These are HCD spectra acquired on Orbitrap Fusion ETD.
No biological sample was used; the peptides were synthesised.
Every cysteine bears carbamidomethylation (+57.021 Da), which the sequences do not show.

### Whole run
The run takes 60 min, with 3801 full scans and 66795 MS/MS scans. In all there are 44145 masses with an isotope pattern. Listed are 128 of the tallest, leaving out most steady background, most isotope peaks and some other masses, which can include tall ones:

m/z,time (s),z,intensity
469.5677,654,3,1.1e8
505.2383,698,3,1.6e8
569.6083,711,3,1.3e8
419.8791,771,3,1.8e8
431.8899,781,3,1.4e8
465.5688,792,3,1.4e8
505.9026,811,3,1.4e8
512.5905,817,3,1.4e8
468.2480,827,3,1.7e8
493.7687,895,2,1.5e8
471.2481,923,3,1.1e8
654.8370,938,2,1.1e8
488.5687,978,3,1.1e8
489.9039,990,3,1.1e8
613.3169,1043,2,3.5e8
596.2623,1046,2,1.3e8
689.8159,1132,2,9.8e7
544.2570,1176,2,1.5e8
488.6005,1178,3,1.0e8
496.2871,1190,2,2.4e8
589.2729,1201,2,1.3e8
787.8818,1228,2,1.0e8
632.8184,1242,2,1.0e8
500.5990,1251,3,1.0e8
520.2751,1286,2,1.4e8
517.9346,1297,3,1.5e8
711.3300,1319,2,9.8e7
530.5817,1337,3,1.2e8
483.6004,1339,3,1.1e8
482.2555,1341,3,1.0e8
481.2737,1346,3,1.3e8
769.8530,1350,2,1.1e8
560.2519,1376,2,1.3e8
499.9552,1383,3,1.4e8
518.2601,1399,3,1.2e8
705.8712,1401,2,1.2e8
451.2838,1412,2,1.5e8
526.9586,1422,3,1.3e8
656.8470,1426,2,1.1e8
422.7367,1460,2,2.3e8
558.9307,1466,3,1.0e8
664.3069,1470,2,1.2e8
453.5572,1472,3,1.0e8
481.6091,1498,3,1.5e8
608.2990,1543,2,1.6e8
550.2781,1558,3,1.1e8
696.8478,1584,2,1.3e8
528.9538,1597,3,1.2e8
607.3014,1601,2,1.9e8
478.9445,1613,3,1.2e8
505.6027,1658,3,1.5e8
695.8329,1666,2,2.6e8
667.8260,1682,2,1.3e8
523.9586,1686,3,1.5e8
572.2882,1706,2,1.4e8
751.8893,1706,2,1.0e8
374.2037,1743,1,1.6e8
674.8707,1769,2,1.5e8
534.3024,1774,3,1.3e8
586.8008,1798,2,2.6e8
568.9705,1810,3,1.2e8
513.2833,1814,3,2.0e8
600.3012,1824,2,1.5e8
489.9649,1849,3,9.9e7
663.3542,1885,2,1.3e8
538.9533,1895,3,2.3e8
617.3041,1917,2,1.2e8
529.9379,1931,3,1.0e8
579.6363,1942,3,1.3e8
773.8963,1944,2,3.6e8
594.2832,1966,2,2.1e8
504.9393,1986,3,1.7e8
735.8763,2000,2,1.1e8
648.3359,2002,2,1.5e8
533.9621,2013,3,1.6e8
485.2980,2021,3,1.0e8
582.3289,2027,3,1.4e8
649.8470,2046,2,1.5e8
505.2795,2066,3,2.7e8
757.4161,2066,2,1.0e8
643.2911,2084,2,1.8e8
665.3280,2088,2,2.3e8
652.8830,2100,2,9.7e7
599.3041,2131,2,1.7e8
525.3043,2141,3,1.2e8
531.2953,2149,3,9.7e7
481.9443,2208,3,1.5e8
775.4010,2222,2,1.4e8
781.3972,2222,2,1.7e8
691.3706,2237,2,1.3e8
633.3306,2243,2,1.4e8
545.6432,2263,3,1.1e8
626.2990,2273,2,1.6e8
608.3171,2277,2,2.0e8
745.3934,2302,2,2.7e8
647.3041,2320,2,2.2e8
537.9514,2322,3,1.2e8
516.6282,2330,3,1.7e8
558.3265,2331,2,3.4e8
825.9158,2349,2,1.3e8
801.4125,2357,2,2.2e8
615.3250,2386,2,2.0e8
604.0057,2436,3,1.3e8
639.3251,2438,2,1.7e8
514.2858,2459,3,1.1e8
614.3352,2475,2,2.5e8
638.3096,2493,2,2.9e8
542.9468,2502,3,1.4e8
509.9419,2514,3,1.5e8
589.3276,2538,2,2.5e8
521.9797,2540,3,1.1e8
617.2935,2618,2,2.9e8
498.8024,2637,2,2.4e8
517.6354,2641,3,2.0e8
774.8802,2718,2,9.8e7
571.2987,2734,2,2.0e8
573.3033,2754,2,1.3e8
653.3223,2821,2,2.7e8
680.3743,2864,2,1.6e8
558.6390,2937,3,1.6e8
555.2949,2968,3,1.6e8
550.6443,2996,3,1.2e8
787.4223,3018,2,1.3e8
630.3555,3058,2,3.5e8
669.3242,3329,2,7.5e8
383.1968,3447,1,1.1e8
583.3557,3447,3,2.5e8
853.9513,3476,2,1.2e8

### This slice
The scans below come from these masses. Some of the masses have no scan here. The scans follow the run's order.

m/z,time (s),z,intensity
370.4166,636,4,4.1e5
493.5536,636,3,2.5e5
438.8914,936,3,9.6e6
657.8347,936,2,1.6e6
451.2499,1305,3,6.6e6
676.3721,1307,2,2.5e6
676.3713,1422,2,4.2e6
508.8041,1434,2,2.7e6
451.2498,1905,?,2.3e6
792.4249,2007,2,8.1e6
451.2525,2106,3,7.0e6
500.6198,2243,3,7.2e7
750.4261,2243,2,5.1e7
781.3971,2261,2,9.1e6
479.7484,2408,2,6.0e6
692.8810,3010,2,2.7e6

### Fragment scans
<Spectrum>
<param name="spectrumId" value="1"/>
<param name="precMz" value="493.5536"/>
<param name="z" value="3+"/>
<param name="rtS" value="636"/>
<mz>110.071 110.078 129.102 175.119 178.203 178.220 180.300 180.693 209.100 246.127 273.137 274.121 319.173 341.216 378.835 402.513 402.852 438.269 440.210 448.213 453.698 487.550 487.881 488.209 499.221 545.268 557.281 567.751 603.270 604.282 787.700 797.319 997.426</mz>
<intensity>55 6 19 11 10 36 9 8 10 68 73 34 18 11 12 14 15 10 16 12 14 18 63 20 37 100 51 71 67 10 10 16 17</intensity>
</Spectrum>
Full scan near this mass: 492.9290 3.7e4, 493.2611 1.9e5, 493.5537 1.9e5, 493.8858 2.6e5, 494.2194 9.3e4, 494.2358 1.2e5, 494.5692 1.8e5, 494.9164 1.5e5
Top candidate: CLAHGEEHPEGSR
P(correct): 99%
Peak assignments:
110.071	Imm-H
175.119	y1
209.100	AH internal
246.127	a2
273.137	y5++
274.121	b2
319.173	y3
378.835	y10+++
402.513	y11+++
402.852	y11+++ 13C
440.210	y12+++
448.213	y4
487.550	precursor-H2O+++
487.881	precursor-NH3+++
488.209	precursor-NH3+++ 13C
499.221	y9++
545.268	y5
567.751	y10++
603.270	y11++
797.319	b7
997.426	y9

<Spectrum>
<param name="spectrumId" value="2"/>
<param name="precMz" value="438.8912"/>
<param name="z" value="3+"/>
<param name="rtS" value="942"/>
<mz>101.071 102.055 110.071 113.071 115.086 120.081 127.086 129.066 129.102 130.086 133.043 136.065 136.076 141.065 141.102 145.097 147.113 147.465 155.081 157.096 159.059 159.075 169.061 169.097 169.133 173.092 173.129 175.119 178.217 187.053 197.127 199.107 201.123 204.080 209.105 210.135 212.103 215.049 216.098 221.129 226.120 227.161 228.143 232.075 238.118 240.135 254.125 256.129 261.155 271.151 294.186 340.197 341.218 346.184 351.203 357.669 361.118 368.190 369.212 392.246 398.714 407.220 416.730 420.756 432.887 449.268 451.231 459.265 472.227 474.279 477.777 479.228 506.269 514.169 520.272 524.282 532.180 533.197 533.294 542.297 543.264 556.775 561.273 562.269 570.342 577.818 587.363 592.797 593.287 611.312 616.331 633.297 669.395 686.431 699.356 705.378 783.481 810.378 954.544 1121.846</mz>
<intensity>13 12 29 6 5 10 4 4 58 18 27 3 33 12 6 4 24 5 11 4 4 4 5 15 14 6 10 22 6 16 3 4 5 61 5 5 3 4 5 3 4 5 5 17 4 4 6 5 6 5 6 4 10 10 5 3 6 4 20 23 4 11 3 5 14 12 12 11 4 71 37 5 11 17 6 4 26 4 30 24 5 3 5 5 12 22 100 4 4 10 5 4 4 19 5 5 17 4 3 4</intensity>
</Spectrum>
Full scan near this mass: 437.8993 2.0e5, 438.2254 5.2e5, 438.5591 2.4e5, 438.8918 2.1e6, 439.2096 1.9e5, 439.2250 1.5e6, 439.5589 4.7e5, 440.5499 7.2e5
Top candidate: CAEGGGPVLGRNK
P(correct): 99%
Peak assignments:
102.055	Imm-E
127.086	GP-CO internal
129.102	y1-H2O
130.086	y1-NH3
133.043	a1
147.113	y1
155.081	GP internal
169.133	PV-CO internal
197.127	PV internal
204.080	a2
212.103	GGP internal
232.075	b2
261.155	y2
271.151	RN internal
294.186	y5++
361.118	b3
392.246	y7++
420.756	y8++
432.887	precursor-H2O+++
449.268	y9++
474.279	y4
477.777	y10++
514.169	b6-H2O
532.180	b6
533.294	y11-H2O++
542.297	y11++
570.342	y5-NH3
577.818	y12++
587.363	y5
686.431	y6
783.481	y7
954.544	y10

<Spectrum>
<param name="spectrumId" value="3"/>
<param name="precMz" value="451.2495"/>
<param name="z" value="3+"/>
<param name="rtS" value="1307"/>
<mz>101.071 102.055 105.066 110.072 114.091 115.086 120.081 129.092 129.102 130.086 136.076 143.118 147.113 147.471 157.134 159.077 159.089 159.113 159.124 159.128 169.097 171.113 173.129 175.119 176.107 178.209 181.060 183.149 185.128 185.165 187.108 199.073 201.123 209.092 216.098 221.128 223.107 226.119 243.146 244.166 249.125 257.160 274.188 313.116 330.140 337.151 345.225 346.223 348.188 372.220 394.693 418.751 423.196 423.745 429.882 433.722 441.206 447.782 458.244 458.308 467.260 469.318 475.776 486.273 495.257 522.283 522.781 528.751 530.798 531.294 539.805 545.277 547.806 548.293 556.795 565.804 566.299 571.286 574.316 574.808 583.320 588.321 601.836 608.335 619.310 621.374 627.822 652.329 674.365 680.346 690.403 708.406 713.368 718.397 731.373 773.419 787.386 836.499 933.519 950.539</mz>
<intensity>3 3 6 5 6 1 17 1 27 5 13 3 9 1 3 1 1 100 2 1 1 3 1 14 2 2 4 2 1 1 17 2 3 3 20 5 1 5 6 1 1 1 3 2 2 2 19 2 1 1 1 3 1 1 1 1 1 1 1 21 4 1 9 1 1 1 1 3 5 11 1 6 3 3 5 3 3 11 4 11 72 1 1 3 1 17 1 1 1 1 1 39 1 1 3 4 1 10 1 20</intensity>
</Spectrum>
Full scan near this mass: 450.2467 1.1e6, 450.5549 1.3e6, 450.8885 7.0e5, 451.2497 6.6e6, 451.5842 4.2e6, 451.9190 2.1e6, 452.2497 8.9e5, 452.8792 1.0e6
Top candidate: SVSQNKSYLAVR
P(correct): 99%
Peak assignments:
101.071	Imm-Q
136.076	Imm-Y
143.118	AV-CO internal
157.134	LA-CO internal
159.113	a2
169.097	b2-H2O
171.113	AV internal
175.119	y1
185.128	LA internal
187.108	b2
216.098	SQ internal
243.146	NK internal
257.160	y2-NH3
274.188	y2
330.140	SQN internal
345.225	y3
346.223	y3 13C
348.188	YLA internal
418.751	y7++
458.308	y4
467.260	y8-NH3++
475.776	y8++
495.257	b9-H2O++
530.798	y9-H2O++
531.294	y9-NH3++
539.805	y9++
574.316	y10-H2O++
574.808	y10-NH3++
583.320	y10++
621.374	y5
708.406	y6
731.373	b7
836.499	y7
933.519	y8-NH3
950.539	y8

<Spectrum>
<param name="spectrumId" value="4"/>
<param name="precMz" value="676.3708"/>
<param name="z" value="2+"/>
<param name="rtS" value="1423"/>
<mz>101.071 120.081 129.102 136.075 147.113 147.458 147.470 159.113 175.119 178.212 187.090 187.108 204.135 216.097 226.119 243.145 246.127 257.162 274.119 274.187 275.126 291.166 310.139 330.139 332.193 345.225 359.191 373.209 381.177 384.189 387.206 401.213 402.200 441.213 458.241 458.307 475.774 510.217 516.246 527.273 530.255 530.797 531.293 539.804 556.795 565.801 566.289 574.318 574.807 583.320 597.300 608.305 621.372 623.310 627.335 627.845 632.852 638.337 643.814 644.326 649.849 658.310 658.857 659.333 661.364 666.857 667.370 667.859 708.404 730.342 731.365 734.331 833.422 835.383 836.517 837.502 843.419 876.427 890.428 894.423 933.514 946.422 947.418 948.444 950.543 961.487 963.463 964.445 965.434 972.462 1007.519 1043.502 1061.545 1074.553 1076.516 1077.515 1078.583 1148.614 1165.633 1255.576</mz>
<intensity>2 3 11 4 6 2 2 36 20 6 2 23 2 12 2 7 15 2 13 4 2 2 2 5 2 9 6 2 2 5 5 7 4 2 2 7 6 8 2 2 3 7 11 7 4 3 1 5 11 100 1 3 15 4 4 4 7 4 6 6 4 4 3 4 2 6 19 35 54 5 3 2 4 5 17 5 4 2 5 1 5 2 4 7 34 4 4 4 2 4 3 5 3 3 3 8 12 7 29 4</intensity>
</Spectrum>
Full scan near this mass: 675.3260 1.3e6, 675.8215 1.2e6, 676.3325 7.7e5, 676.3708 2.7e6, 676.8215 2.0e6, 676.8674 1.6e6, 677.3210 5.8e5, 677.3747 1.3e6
Same neutral mass as scan 3, at another charge, but 2 min later. Recurring here: that scan's y3, y4, y5, y6, y8, y8++, y9++ and y10++.
Top candidate: SVSQNKSYLAVR
P(correct): 99%
Peak assignments:
101.071	Imm-Q
136.075	Imm-Y
159.113	a2
175.119	y1
187.108	b2
216.097	SQ internal
243.145	NK internal
257.162	y2-NH3
274.187	y2
330.139	SQN internal
345.225	y3
384.189	b4-H2O
402.200	b4
458.241	SQNK internal
458.307	y4
475.774	y8++
516.246	b5
530.797	y9-H2O++
531.293	y9-NH3++
539.804	y9++
574.318	y10-H2O++
574.807	y10-NH3++
583.320	y10++
621.372	y5
632.852	y11++
644.326	b6
667.370	precursor-H2O++
667.859	precursor-NH3++
708.404	y6
731.365	b7
876.427	b8-H2O
894.423	b8
933.514	y8-NH3
950.543	y8
1007.519	b9
1061.545	b10-NH3
1148.614	y10-NH3
1165.633	y10

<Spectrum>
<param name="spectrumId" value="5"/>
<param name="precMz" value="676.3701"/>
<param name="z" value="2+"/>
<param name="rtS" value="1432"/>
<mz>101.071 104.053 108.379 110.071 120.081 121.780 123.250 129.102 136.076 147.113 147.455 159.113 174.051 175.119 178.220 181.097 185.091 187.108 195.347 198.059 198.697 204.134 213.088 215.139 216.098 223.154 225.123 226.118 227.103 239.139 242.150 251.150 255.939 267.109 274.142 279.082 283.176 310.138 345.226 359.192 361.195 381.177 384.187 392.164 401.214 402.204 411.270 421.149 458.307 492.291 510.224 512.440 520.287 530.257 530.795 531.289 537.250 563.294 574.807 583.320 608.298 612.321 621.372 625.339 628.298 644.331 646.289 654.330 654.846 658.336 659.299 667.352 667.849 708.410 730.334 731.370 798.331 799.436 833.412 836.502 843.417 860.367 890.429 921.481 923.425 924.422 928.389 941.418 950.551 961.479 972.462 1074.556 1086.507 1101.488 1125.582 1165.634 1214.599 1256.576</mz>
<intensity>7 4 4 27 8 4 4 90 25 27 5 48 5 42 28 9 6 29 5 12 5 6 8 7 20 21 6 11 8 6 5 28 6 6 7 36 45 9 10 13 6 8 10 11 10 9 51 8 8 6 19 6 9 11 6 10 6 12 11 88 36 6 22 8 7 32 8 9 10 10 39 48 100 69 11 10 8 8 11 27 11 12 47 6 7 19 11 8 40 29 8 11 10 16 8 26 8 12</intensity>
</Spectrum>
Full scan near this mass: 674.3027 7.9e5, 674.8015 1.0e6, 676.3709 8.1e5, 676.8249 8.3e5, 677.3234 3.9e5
The same neutral mass as scan 3, in a different charge state, but 2 min later. The peaks in common include scan 3's y1, y3, y4, y5, y6, y7, y8 and y10++.
Top candidate: SVSQNKSYLAVR
P(correct): 99%
Peak assignments:
101.071	Imm-Q
136.076	Imm-Y
159.113	a2
175.119	y1
187.108	b2
274.142	b3
345.226	y3
384.187	b4-H2O
402.204	b4
458.307	y4
531.289	y9-NH3++
574.807	y10-NH3++
583.320	y10++
621.372	y5
644.331	b6
667.849	precursor-NH3++
708.410	y6
731.370	b7
836.502	y7
950.551	y8
1165.634	y10

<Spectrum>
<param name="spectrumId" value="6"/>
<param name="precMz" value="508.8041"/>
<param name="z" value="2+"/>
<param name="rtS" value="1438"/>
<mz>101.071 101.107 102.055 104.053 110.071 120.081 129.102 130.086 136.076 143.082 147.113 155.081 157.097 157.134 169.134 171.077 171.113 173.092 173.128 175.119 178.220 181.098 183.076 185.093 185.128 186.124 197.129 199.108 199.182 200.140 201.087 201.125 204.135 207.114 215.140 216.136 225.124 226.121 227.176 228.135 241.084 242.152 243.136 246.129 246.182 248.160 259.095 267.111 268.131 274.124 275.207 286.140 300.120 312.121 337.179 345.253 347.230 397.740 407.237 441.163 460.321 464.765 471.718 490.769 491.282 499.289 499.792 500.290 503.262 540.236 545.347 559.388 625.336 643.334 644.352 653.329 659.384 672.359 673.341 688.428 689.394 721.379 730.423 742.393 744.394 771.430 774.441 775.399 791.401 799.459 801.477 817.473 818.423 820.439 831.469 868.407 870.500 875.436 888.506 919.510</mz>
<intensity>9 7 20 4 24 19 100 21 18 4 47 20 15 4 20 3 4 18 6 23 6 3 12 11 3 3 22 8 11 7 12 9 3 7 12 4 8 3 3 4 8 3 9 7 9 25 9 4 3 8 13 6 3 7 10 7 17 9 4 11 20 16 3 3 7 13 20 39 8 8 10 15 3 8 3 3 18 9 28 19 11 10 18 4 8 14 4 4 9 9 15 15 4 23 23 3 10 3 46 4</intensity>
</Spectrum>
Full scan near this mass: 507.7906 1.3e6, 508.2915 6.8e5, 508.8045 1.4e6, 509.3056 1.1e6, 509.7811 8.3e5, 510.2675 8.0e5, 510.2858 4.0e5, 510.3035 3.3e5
Top candidate: KSEIVDVVK
P(correct): 99%
Peak assignments:
101.107	a1
102.055	Imm-E
129.102	y1-H2O
130.086	y1-NH3
147.113	y1
199.108	b2-NH3
216.136	b2
246.182	y2
345.253	y3
500.290	precursor-NH3++
672.359	b6
771.430	b7
801.477	y7
870.500	b8
888.506	y8

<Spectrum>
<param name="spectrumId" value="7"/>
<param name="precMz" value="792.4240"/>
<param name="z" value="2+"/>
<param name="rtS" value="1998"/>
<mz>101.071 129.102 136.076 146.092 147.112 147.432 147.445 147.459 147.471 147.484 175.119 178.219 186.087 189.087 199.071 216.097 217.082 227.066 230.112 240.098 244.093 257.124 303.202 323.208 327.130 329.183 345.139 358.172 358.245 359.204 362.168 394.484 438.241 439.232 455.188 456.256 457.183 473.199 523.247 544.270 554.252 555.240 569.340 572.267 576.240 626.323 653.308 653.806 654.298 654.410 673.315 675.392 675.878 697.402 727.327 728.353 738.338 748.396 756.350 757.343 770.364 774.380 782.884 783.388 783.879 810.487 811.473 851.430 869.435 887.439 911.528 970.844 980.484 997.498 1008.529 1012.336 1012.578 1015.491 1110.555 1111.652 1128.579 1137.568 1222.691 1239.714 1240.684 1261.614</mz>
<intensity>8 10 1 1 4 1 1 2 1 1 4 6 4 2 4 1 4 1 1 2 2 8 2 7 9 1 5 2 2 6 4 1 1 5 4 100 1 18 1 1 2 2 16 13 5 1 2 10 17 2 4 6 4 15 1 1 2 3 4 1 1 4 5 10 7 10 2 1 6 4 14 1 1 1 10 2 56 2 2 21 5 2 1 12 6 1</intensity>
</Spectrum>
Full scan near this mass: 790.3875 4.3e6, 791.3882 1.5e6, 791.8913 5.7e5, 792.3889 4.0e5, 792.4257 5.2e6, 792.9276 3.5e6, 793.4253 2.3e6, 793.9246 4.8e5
Top candidate: DTQQVTTLQLPPSR
P(correct): 99%
Peak assignments:
101.071	Imm-Q
175.119	y1
189.087	a2
199.071	b2-H2O
217.082	b2
230.112	TQ internal
257.124	QQ internal
327.130	b3-H2O
329.183	QVT internal
345.139	b3
358.172	TQQ internal
359.204	y3
438.241	y4-H2O
439.232	y4-NH3
455.188	b4-H2O
456.256	y4
473.199	b4
544.270	a5
554.252	b5-H2O
555.240	b5-NH3
569.340	y5
572.267	b5
673.315	b6
675.392	y12-H2O++
675.878	y12-NH3++
697.402	y6
756.350	b7-H2O
757.343	b7-NH3
810.487	y7
869.435	b8-H2O
887.439	b8
911.528	y8
997.498	b9-H2O
1012.578	y9
1015.491	b9
1111.652	y10
1128.579	b10
1222.691	y11-NH3
1239.714	y11

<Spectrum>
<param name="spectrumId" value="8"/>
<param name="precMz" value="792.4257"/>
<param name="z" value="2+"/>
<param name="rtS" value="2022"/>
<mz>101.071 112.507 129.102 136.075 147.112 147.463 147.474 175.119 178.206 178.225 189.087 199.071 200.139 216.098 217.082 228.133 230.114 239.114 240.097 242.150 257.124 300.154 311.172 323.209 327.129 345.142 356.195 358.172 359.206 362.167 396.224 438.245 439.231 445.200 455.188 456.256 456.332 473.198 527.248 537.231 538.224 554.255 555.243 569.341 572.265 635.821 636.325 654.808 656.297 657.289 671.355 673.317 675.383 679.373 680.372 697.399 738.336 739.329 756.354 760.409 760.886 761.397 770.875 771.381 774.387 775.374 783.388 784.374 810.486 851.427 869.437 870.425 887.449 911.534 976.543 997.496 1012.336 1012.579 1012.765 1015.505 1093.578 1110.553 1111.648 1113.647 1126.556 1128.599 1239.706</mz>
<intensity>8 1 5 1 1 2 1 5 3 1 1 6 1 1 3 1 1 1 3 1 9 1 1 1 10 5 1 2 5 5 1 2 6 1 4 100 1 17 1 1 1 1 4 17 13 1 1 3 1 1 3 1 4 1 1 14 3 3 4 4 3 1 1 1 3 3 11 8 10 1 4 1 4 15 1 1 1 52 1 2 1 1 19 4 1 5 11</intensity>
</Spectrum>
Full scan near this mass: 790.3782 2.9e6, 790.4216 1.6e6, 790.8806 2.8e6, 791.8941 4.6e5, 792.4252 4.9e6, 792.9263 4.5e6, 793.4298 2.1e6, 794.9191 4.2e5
The same precursor as scan 7 and at about the same time. Recurring here: that scan's y4, y5, y6, y7, y8, y9, y10 and y11.
Top candidate: DTQQVTTLQLPPSR
P(correct): 99%
Peak assignments:
101.071	Imm-Q
175.119	y1
189.087	a2
199.071	b2-H2O
200.139	QV-CO internal
217.082	b2
228.133	QV internal
230.114	TQ internal
242.150	LQ internal
257.124	QQ internal
327.129	b3-H2O
345.142	b3
356.195	QQV internal
358.172	TQQ internal
359.206	y3
438.245	y4-H2O
439.231	y4-NH3
445.200	a4
455.188	b4-H2O
456.256	y4
473.198	b4
554.255	b5-H2O
555.243	b5-NH3
569.341	y5
572.265	b5
656.297	b6-NH3
673.317	b6
675.383	y12-H2O++
680.372	y6-NH3
697.399	y6
756.354	b7-H2O
810.486	y7
869.437	b8-H2O
870.425	b8-NH3
887.449	b8
911.534	y8
997.496	b9-H2O
1012.579	y9
1015.505	b9
1111.648	y10
1128.599	b10
1239.706	y11

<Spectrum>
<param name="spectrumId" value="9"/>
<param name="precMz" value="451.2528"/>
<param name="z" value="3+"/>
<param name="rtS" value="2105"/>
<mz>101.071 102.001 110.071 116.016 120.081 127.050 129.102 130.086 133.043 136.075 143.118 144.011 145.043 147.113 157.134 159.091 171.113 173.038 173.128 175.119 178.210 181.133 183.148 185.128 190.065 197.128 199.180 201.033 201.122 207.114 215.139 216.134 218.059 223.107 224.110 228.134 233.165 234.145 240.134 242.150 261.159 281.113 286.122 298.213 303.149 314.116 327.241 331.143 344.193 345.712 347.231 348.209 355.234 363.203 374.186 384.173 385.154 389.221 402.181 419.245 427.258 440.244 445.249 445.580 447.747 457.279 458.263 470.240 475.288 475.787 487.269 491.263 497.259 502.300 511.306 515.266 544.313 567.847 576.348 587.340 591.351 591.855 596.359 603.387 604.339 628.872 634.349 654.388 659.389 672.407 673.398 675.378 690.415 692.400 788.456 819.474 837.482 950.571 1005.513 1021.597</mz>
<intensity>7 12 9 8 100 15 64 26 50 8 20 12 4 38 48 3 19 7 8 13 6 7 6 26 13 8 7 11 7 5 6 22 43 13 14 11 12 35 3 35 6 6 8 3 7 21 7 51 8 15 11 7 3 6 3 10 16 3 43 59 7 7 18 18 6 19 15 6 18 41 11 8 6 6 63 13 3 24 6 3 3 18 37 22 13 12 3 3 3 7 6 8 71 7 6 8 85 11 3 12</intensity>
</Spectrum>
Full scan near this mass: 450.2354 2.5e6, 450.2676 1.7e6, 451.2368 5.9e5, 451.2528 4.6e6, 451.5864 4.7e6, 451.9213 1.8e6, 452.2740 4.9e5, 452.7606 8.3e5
Top candidate: CGLAIFSKQISK
P(correct): 99%
Peak assignments:
101.071	Imm-Q
120.081	Imm-F
129.102	y1-H2O
130.086	y1-NH3
133.043	a1
143.118	GL-CO internal
147.113	y1
157.134	LA-CO internal
171.113	GL internal
173.128	IS-CO internal
185.128	LA internal
190.065	a2
201.122	IS internal
216.134	y2-H2O
218.059	b2
233.165	IF-CO internal
234.145	y2
242.150	QI internal
261.159	IF internal
298.213	LAI internal
303.149	a3
331.143	b3
344.193	SKQ internal
345.712	y6++
347.231	y3
355.234	GLAI internal
363.203	FSK internal
374.186	a4
384.173	b4-H2O
402.181	b4
419.245	y7++
445.249	precursor-H2O+++
445.580	precursor-NH3+++
457.279	y4-H2O
458.263	y4-NH3
475.288	y4
475.787	y8++
487.269	a5
491.263	FSKQ internal
497.259	b5-H2O
502.300	y9-H2O++
511.306	y9++
515.266	b5
567.847	y10++
596.359	y11++
603.387	y5
672.407	y6-H2O
690.415	y6
819.474	y7-H2O
837.482	y7
950.571	y8
1005.513	b9
1021.597	y9

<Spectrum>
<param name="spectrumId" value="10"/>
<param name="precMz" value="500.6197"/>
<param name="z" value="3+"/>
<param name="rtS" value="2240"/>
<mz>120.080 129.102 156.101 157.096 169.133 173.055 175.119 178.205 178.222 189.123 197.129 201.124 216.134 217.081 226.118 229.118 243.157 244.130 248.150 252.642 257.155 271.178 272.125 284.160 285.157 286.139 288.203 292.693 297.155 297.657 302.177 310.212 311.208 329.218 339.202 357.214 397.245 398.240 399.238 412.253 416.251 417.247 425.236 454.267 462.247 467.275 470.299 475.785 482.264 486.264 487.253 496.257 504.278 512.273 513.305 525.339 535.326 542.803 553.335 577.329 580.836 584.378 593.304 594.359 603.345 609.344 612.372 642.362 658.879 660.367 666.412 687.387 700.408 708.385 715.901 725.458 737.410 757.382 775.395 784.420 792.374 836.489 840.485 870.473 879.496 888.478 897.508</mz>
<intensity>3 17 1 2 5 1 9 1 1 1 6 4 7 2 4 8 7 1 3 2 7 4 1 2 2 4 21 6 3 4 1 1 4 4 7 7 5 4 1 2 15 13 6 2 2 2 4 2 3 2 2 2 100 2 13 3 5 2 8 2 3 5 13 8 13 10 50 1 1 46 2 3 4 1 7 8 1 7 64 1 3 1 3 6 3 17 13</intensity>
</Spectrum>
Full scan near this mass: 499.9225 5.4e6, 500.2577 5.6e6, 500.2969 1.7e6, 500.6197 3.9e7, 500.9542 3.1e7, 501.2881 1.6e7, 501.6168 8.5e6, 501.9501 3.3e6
Top candidate: SKLSPVLDGVSELR
P(correct): 99%
Peak assignments:
129.102	GV-CO internal
157.096	GV internal
169.133	PV-CO internal
173.055	DG internal
175.119	y1
197.129	PV internal
201.124	LS internal
216.134	b2
217.081	SE internal
229.118	LD internal
244.130	y4-NH3++
248.150	b5-H2O++
252.642	y4++
257.155	b5++
271.178	y2-NH3
272.125	DGV internal
284.160	SPV internal
286.139	LDG internal
288.203	y2
302.177	y5++
310.212	PVL internal
311.208	b3-H2O
329.218	b3
397.245	LSPV internal
398.240	b4-H2O
399.238	y3-H2O
416.251	b4
417.247	y3
425.236	PVLD internal
482.264	PVLDG internal
486.264	y4-H2O
487.253	y4-NH3
504.278	y4
513.305	b5
542.803	y10++
584.378	a6
594.359	b6-H2O
603.345	y5
612.372	b6
642.362	y6-H2O
660.367	y6
725.458	b7
757.382	y7-H2O
775.395	y7
840.485	b8
870.473	y8-H2O
879.496	b9-H2O
888.478	y8
897.508	b9
Probably co-isolated: AGGVGPVQKFVTWR (3+, m/z 501.28): b4 285.157, y3 462.247, y5 708.385, y6 836.489

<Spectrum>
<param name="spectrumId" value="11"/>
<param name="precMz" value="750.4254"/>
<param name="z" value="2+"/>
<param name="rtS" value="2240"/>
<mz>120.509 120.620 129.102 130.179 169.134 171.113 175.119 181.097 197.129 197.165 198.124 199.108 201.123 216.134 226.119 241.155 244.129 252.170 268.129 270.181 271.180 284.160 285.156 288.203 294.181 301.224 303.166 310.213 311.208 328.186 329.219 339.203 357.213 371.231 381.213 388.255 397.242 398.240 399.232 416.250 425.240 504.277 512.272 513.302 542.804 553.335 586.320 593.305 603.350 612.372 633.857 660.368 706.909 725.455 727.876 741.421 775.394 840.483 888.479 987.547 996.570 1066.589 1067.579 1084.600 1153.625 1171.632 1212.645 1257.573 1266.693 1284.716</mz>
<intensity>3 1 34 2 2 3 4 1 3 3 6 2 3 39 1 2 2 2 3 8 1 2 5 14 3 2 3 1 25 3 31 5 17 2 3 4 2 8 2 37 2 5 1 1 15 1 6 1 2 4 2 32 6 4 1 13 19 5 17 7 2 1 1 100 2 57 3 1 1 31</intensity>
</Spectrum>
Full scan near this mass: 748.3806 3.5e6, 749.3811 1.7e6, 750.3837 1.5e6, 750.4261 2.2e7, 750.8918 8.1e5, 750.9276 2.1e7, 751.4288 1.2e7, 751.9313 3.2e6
Same neutral mass as scan 10, at another charge and at about the same time. Shared peaks include scan 10's y1, y2, y4, y5, y6, y7, y8 and y10++.
Top candidate: SKLSPVLDGVSELR
P(correct): 99%
Peak assignments:
169.134	PV-CO internal
175.119	y1
197.129	PV internal
198.124	b2-H2O
199.108	b2-NH3
201.123	LS internal
216.134	b2
226.119	GVS-H2O internal
244.129	GVS internal
271.180	y2-NH3
284.160	SPV internal
288.203	y2
301.224	a3
310.213	PVL internal
311.208	b3-H2O
328.186	VLD internal
329.219	b3
388.255	a4
397.242	LSPV internal
398.240	b4-H2O
399.232	y3-H2O
416.250	b4
425.240	PVLD internal
504.277	y4
513.302	b5
542.804	y10++
586.320	y11++
603.350	y5
612.372	b6
633.857	y12-H2O++
660.368	y6
706.909	y13++
725.455	b7
741.421	precursor-H2O++
775.394	y7
840.483	b8
888.479	y8
987.547	y9
996.570	b10
1067.579	y10-NH3
1084.600	y10
1153.625	y11-H2O
1171.632	y11
1212.645	b12
1284.716	y12

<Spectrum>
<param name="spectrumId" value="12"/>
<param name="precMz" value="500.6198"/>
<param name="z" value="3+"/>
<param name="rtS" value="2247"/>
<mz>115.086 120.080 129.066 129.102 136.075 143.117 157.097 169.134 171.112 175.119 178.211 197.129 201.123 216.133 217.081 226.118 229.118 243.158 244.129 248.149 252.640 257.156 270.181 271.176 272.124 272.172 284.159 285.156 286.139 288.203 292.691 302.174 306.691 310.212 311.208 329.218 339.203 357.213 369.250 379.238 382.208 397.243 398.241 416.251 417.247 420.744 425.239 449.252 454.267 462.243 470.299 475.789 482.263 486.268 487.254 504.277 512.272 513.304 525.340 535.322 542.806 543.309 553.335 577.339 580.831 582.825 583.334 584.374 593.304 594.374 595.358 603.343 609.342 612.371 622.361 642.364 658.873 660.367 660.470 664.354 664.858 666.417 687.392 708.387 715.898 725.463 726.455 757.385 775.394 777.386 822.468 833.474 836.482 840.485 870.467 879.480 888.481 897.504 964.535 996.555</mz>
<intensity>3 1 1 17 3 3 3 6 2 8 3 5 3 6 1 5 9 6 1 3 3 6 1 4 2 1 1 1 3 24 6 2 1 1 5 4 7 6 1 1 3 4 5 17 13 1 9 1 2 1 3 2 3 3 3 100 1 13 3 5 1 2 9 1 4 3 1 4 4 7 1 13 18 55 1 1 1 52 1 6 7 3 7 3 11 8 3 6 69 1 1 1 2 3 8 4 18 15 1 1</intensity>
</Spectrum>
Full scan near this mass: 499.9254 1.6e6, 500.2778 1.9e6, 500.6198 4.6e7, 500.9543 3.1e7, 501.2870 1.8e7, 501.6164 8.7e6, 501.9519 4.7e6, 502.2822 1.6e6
The same precursor as scan 10 and at about the same time. Recurring here: that scan's y4, y4++, y5, y5++, y6, y7, y8 and y10++.
Top candidate: SKLSPVLDGVSELR
P(correct): 99%
Peak assignments:
129.102	GV-CO internal
157.097	GV internal
169.134	PV-CO internal
175.119	y1
197.129	PV internal
201.123	LS internal
216.133	b2
217.081	SE internal
229.118	LD internal
244.129	y4-NH3++
248.149	b5-H2O++
252.640	y4++
257.156	b5++
271.176	y2-NH3
272.124	DGV internal
284.159	SPV internal
286.139	LDG internal
288.203	y2
302.174	y5++
306.691	b6++
310.212	PVL internal
311.208	b3-H2O
329.218	b3
397.243	LSPV internal
398.241	b4-H2O
416.251	b4
417.247	y3
420.744	b8++
425.239	PVLD internal
449.252	b9++
482.263	PVLDG internal
486.268	y4-H2O
487.254	y4-NH3
504.277	y4
513.304	b5
542.806	y10++
584.374	a6
603.343	y5
612.371	b6
642.364	y6-H2O
660.367	y6
725.463	b7
726.455	b7 13C
757.385	y7-H2O
775.394	y7
822.468	b8-H2O
840.485	b8
870.467	y8-H2O
879.480	b9-H2O
888.481	y8
897.504	b9
996.555	b10
Probably co-isolated: AGGVGPVQKFVTWR (3+, m/z 501.28): b2 129.066, b4 285.156, y3 462.243, y5 708.387, y6 836.482, y7 964.535

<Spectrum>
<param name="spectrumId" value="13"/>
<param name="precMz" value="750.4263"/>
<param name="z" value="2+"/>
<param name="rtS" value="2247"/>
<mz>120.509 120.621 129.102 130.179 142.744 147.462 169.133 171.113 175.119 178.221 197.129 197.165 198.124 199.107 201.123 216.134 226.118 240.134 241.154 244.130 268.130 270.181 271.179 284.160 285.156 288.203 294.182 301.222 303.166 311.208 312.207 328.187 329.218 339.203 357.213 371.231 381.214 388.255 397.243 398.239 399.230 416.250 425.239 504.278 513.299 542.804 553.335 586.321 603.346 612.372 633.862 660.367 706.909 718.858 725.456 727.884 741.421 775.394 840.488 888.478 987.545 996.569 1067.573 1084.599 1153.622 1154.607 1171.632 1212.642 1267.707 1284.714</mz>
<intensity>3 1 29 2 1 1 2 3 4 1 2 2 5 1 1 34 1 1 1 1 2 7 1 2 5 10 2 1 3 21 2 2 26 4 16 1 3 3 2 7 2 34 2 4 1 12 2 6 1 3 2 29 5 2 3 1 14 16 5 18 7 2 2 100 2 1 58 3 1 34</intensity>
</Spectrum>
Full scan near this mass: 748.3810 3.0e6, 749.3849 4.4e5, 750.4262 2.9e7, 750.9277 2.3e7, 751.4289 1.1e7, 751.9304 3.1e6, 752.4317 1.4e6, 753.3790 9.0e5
The same neutral mass as scan 12, in a different charge state and at about the same time. Recurring here: that scan's y1, y2, y4, y5, y6, y7, y8 and y10++.
Top candidate: SKLSPVLDGVSELR
P(correct): 99%
Peak assignments:
169.133	PV-CO internal
175.119	y1
197.129	PV internal
198.124	b2-H2O
199.107	b2-NH3
201.123	LS internal
216.134	b2
226.118	GVS-H2O internal
244.130	GVS internal
271.179	y2-NH3
284.160	SPV internal
288.203	y2
301.222	a3
311.208	b3-H2O
312.207	b3-H2O 13C
328.187	VLD internal
329.218	b3
388.255	a4
397.243	LSPV internal
398.239	b4-H2O
399.230	y3-H2O
416.250	b4
425.239	PVLD internal
504.278	y4
513.299	b5
542.804	y10++
586.321	y11++
603.346	y5
612.372	b6
633.862	y12-H2O++
660.367	y6
706.909	y13++
725.456	b7
741.421	precursor-H2O++
775.394	y7
840.488	b8
888.478	y8
987.545	y9
996.569	b10
1067.573	y10-NH3
1084.599	y10
1153.622	y11-H2O
1154.607	y11-NH3
1171.632	y11
1212.642	b12
1284.714	y12

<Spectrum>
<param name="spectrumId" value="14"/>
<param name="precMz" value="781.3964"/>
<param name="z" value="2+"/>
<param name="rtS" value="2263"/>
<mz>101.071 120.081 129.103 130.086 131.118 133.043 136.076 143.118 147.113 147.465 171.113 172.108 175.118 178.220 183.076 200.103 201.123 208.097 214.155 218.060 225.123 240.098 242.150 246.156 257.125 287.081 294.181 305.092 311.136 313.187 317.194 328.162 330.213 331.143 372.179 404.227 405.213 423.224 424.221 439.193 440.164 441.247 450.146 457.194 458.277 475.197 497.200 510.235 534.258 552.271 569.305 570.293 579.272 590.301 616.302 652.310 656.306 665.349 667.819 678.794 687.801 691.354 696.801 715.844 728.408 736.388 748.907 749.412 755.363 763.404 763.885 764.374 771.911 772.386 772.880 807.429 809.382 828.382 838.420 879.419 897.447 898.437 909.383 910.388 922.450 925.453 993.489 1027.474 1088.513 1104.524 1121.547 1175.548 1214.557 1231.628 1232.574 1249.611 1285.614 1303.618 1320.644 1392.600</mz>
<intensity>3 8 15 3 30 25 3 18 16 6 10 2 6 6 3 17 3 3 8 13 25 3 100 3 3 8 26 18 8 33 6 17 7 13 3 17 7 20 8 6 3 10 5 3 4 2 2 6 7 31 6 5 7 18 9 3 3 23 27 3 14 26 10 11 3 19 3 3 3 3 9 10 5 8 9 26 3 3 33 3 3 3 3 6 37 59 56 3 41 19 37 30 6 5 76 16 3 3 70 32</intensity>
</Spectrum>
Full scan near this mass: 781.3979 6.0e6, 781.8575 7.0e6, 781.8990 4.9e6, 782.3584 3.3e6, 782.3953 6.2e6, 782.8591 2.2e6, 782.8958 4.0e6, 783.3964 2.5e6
Top candidate: LQAQQADAALEEFK
P(correct): 99%
Peak assignments:
101.071	Imm-Q
120.081	Imm-F
129.103	y1-H2O
130.086	y1-NH3
147.113	y1
172.108	QA-CO internal
200.103	QA internal
214.155	a2
225.123	b2-NH3
242.150	b2
257.125	QQ internal
294.181	y2
313.187	b3
328.162	QAQ internal
372.179	LEE internal
405.213	y3-H2O
423.224	y3
424.221	b4-NH3
441.247	b4
534.258	y4-H2O
552.271	y4
569.305	b5
616.302	y11-H2O++
652.310	y12-NH3++
665.349	y5
715.844	y13-H2O++
736.388	y6
755.363	b7
772.386	precursor-H2O++
772.880	precursor-NH3++
807.429	y7
809.382	b8-NH3
897.447	b9
898.437	b9 13C
922.450	y8
993.489	y9
1104.524	y10-NH3
1121.547	y10
1232.574	y11-NH3
1249.611	y11
1303.618	y12-NH3
1320.644	y12
Probably co-isolated: AVCGSYSFTWSAAR (2+, m/z 781.86): b2 171.113, y1 175.118, y2 246.156, y3 317.194, b3 331.143, y4 404.227, b5 475.197, y5 590.301, y6 691.354, y7 838.420, y8 925.453, y9 1088.513, y10 1175.548, y12 1392.600

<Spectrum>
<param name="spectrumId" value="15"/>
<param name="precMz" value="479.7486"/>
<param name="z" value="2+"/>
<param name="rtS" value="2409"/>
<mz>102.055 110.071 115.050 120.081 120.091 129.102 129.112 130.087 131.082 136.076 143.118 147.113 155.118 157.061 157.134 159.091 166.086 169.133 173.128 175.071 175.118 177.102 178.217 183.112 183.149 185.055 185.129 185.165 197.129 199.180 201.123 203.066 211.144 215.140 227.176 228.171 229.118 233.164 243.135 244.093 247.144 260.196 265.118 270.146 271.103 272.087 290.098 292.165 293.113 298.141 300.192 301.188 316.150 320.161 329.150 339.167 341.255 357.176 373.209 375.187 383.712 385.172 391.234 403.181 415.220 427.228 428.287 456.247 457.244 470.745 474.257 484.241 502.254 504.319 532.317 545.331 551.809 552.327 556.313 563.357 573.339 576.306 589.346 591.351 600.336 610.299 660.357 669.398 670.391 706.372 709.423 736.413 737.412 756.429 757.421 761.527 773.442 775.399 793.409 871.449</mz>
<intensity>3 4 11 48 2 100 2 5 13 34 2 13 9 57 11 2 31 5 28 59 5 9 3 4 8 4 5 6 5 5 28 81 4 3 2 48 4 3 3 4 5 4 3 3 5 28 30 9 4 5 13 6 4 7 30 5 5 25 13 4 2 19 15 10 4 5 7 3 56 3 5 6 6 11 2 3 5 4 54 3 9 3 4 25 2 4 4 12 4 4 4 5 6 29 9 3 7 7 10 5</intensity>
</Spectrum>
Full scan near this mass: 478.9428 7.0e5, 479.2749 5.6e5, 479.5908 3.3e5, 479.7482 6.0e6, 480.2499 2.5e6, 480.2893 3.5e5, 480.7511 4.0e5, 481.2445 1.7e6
Top candidate: SDSLVKYF
P(correct): 99%
Peak assignments:
120.081	Imm-F
136.076	Imm-Y
166.086	y1
173.128	SL-CO internal
175.071	a2
183.112	SL-H2O internal
185.055	b2-H2O
201.123	SL internal
203.066	b2
228.171	VK internal
270.146	y4-NH3++
272.087	b3-H2O
290.098	b3
292.165	KY internal
298.141	DSL-H2O internal
300.192	SLV internal
316.150	DSL internal
329.150	y2
341.255	LVK internal
375.187	a4
385.172	b4-H2O
391.234	VKY internal
403.181	b4
415.220	DSLV internal
427.228	y7-H2O++
428.287	SLVK internal
457.244	y3
470.745	precursor-H2O++
474.257	a5
484.241	b5-H2O
502.254	b5
504.319	LVKY internal
556.313	y4
669.398	y5
670.391	y5 13C
756.429	y6
757.421	y6 13C
775.399	b7-H2O
793.409	b7
871.449	y7

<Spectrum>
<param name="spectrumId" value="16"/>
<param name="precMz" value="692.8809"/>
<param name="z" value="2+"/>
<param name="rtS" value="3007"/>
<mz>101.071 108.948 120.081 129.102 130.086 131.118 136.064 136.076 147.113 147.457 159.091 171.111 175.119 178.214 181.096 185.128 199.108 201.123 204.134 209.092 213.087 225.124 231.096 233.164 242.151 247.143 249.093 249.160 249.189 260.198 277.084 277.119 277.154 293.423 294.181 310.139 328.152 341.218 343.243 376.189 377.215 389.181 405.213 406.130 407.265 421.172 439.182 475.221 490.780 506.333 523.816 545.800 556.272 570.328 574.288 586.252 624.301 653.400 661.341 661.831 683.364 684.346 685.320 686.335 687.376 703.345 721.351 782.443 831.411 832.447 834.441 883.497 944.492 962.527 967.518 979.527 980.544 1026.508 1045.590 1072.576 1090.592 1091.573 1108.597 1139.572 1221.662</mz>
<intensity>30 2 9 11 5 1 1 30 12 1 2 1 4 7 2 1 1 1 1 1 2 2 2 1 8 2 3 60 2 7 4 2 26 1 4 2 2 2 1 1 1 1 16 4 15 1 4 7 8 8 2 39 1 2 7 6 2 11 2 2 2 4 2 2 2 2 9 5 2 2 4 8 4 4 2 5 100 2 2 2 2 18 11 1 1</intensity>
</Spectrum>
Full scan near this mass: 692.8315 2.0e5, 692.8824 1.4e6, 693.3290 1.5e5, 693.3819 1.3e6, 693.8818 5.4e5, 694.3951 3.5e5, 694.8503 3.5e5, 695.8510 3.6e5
Top candidate: YLQPTEFVFLK
P(correct): 99%
Peak assignments:
101.071	Imm-Q
120.081	Imm-F
129.102	y1-H2O
130.086	y1-NH3
136.076	Imm-Y
147.113	y1
171.111	PT-CO internal
181.096	PT-H2O internal
199.108	PT internal
213.087	TE-H2O internal
231.096	TE internal
242.151	LQ internal
247.143	FV internal
249.160	a2
260.198	y2
277.119	EF internal
277.154	b2
310.139	PTE-H2O internal
328.152	PTE internal
376.189	EFV internal
377.215	a3
405.213	b3
407.265	y3
475.221	PTEF internal
490.780	y8++
506.333	y4
545.800	y9-H2O++
574.288	PTEFV internal
653.400	y5
721.351	PTEFVF internal
782.443	y6
883.497	y7
962.527	y8-H2O
980.544	y8
1090.592	y9-H2O
1091.573	y9-NH3
1108.597	y9

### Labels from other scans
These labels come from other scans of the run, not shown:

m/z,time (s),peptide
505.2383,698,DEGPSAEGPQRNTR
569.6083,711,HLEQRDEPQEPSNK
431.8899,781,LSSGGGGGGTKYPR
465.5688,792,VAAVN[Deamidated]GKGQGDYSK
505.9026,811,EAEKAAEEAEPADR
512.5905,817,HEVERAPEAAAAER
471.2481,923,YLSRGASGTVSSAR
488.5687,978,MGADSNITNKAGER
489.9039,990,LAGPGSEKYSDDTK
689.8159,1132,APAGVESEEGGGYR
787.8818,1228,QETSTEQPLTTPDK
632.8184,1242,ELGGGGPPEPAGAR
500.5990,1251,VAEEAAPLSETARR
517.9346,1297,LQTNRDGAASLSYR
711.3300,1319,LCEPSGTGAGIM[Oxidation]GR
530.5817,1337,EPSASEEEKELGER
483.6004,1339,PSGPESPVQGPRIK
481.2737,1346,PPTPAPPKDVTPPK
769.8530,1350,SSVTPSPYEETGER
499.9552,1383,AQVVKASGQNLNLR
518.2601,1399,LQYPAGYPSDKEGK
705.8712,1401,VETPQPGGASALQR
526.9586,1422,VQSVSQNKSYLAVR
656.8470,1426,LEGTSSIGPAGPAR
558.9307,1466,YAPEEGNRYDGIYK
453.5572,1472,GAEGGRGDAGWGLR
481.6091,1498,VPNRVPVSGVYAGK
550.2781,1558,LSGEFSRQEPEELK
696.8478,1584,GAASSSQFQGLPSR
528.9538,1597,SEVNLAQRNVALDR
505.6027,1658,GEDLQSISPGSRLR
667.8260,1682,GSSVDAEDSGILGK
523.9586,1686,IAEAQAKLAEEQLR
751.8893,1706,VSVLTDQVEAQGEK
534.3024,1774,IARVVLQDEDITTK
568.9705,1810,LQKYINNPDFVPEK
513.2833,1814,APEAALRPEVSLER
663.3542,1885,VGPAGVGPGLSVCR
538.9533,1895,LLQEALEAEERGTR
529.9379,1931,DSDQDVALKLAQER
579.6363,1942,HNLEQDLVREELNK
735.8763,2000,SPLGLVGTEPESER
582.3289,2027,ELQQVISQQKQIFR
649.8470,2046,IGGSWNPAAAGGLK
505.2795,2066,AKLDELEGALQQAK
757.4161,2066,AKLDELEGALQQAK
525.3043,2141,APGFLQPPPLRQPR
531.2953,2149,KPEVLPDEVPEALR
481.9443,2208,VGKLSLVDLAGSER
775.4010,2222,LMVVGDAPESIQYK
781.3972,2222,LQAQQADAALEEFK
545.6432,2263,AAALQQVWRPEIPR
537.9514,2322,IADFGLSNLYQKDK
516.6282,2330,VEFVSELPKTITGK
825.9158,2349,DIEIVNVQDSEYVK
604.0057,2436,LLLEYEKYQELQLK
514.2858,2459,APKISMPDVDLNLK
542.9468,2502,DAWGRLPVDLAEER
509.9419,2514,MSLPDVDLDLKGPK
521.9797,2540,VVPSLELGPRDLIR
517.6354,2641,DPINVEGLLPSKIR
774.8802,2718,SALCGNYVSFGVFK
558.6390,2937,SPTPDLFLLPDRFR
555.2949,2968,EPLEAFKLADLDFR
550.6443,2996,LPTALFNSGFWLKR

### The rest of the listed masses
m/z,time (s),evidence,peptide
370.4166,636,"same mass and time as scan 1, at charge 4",CLAHGEEHPEGSR
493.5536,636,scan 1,CLAHGEEHPEGSR
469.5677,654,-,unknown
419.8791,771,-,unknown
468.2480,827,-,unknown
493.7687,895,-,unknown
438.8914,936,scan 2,CAEGGGPVLGRNK
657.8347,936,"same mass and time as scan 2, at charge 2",CAEGGGPVLGRNK
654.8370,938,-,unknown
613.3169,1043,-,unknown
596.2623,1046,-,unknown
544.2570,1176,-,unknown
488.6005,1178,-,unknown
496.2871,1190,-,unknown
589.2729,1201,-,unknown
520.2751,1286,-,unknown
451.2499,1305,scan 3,SVSQNKSYLAVR
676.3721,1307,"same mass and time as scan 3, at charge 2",SVSQNKSYLAVR
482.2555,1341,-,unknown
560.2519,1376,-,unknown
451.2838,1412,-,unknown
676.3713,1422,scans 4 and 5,SVSQNKSYLAVR
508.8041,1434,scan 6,KSEIVDVVK
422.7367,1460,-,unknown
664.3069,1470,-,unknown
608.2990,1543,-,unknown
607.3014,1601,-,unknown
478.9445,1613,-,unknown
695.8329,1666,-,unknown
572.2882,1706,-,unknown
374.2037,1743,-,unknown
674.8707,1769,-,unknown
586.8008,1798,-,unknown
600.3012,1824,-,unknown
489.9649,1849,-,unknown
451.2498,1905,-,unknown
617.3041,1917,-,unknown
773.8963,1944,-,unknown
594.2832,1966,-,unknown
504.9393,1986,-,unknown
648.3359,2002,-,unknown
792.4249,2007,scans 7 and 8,DTQQVTTLQLPPSR
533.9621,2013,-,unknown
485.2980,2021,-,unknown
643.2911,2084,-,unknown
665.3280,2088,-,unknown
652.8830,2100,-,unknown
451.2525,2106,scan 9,CGLAIFSKQISK
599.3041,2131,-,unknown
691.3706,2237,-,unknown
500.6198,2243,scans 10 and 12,SKLSPVLDGVSELR
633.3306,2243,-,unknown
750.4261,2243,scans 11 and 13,SKLSPVLDGVSELR
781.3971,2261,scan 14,LQAQQADAALEEFK
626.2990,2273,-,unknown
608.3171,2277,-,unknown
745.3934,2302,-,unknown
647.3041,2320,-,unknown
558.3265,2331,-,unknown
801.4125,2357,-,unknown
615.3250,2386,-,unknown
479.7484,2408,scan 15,SDSLVKYF
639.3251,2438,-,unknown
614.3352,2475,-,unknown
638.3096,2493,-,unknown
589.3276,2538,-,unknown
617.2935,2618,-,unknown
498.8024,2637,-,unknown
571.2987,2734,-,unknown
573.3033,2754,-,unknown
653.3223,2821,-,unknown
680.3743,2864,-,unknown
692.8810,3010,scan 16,YLQPTEFVFLK
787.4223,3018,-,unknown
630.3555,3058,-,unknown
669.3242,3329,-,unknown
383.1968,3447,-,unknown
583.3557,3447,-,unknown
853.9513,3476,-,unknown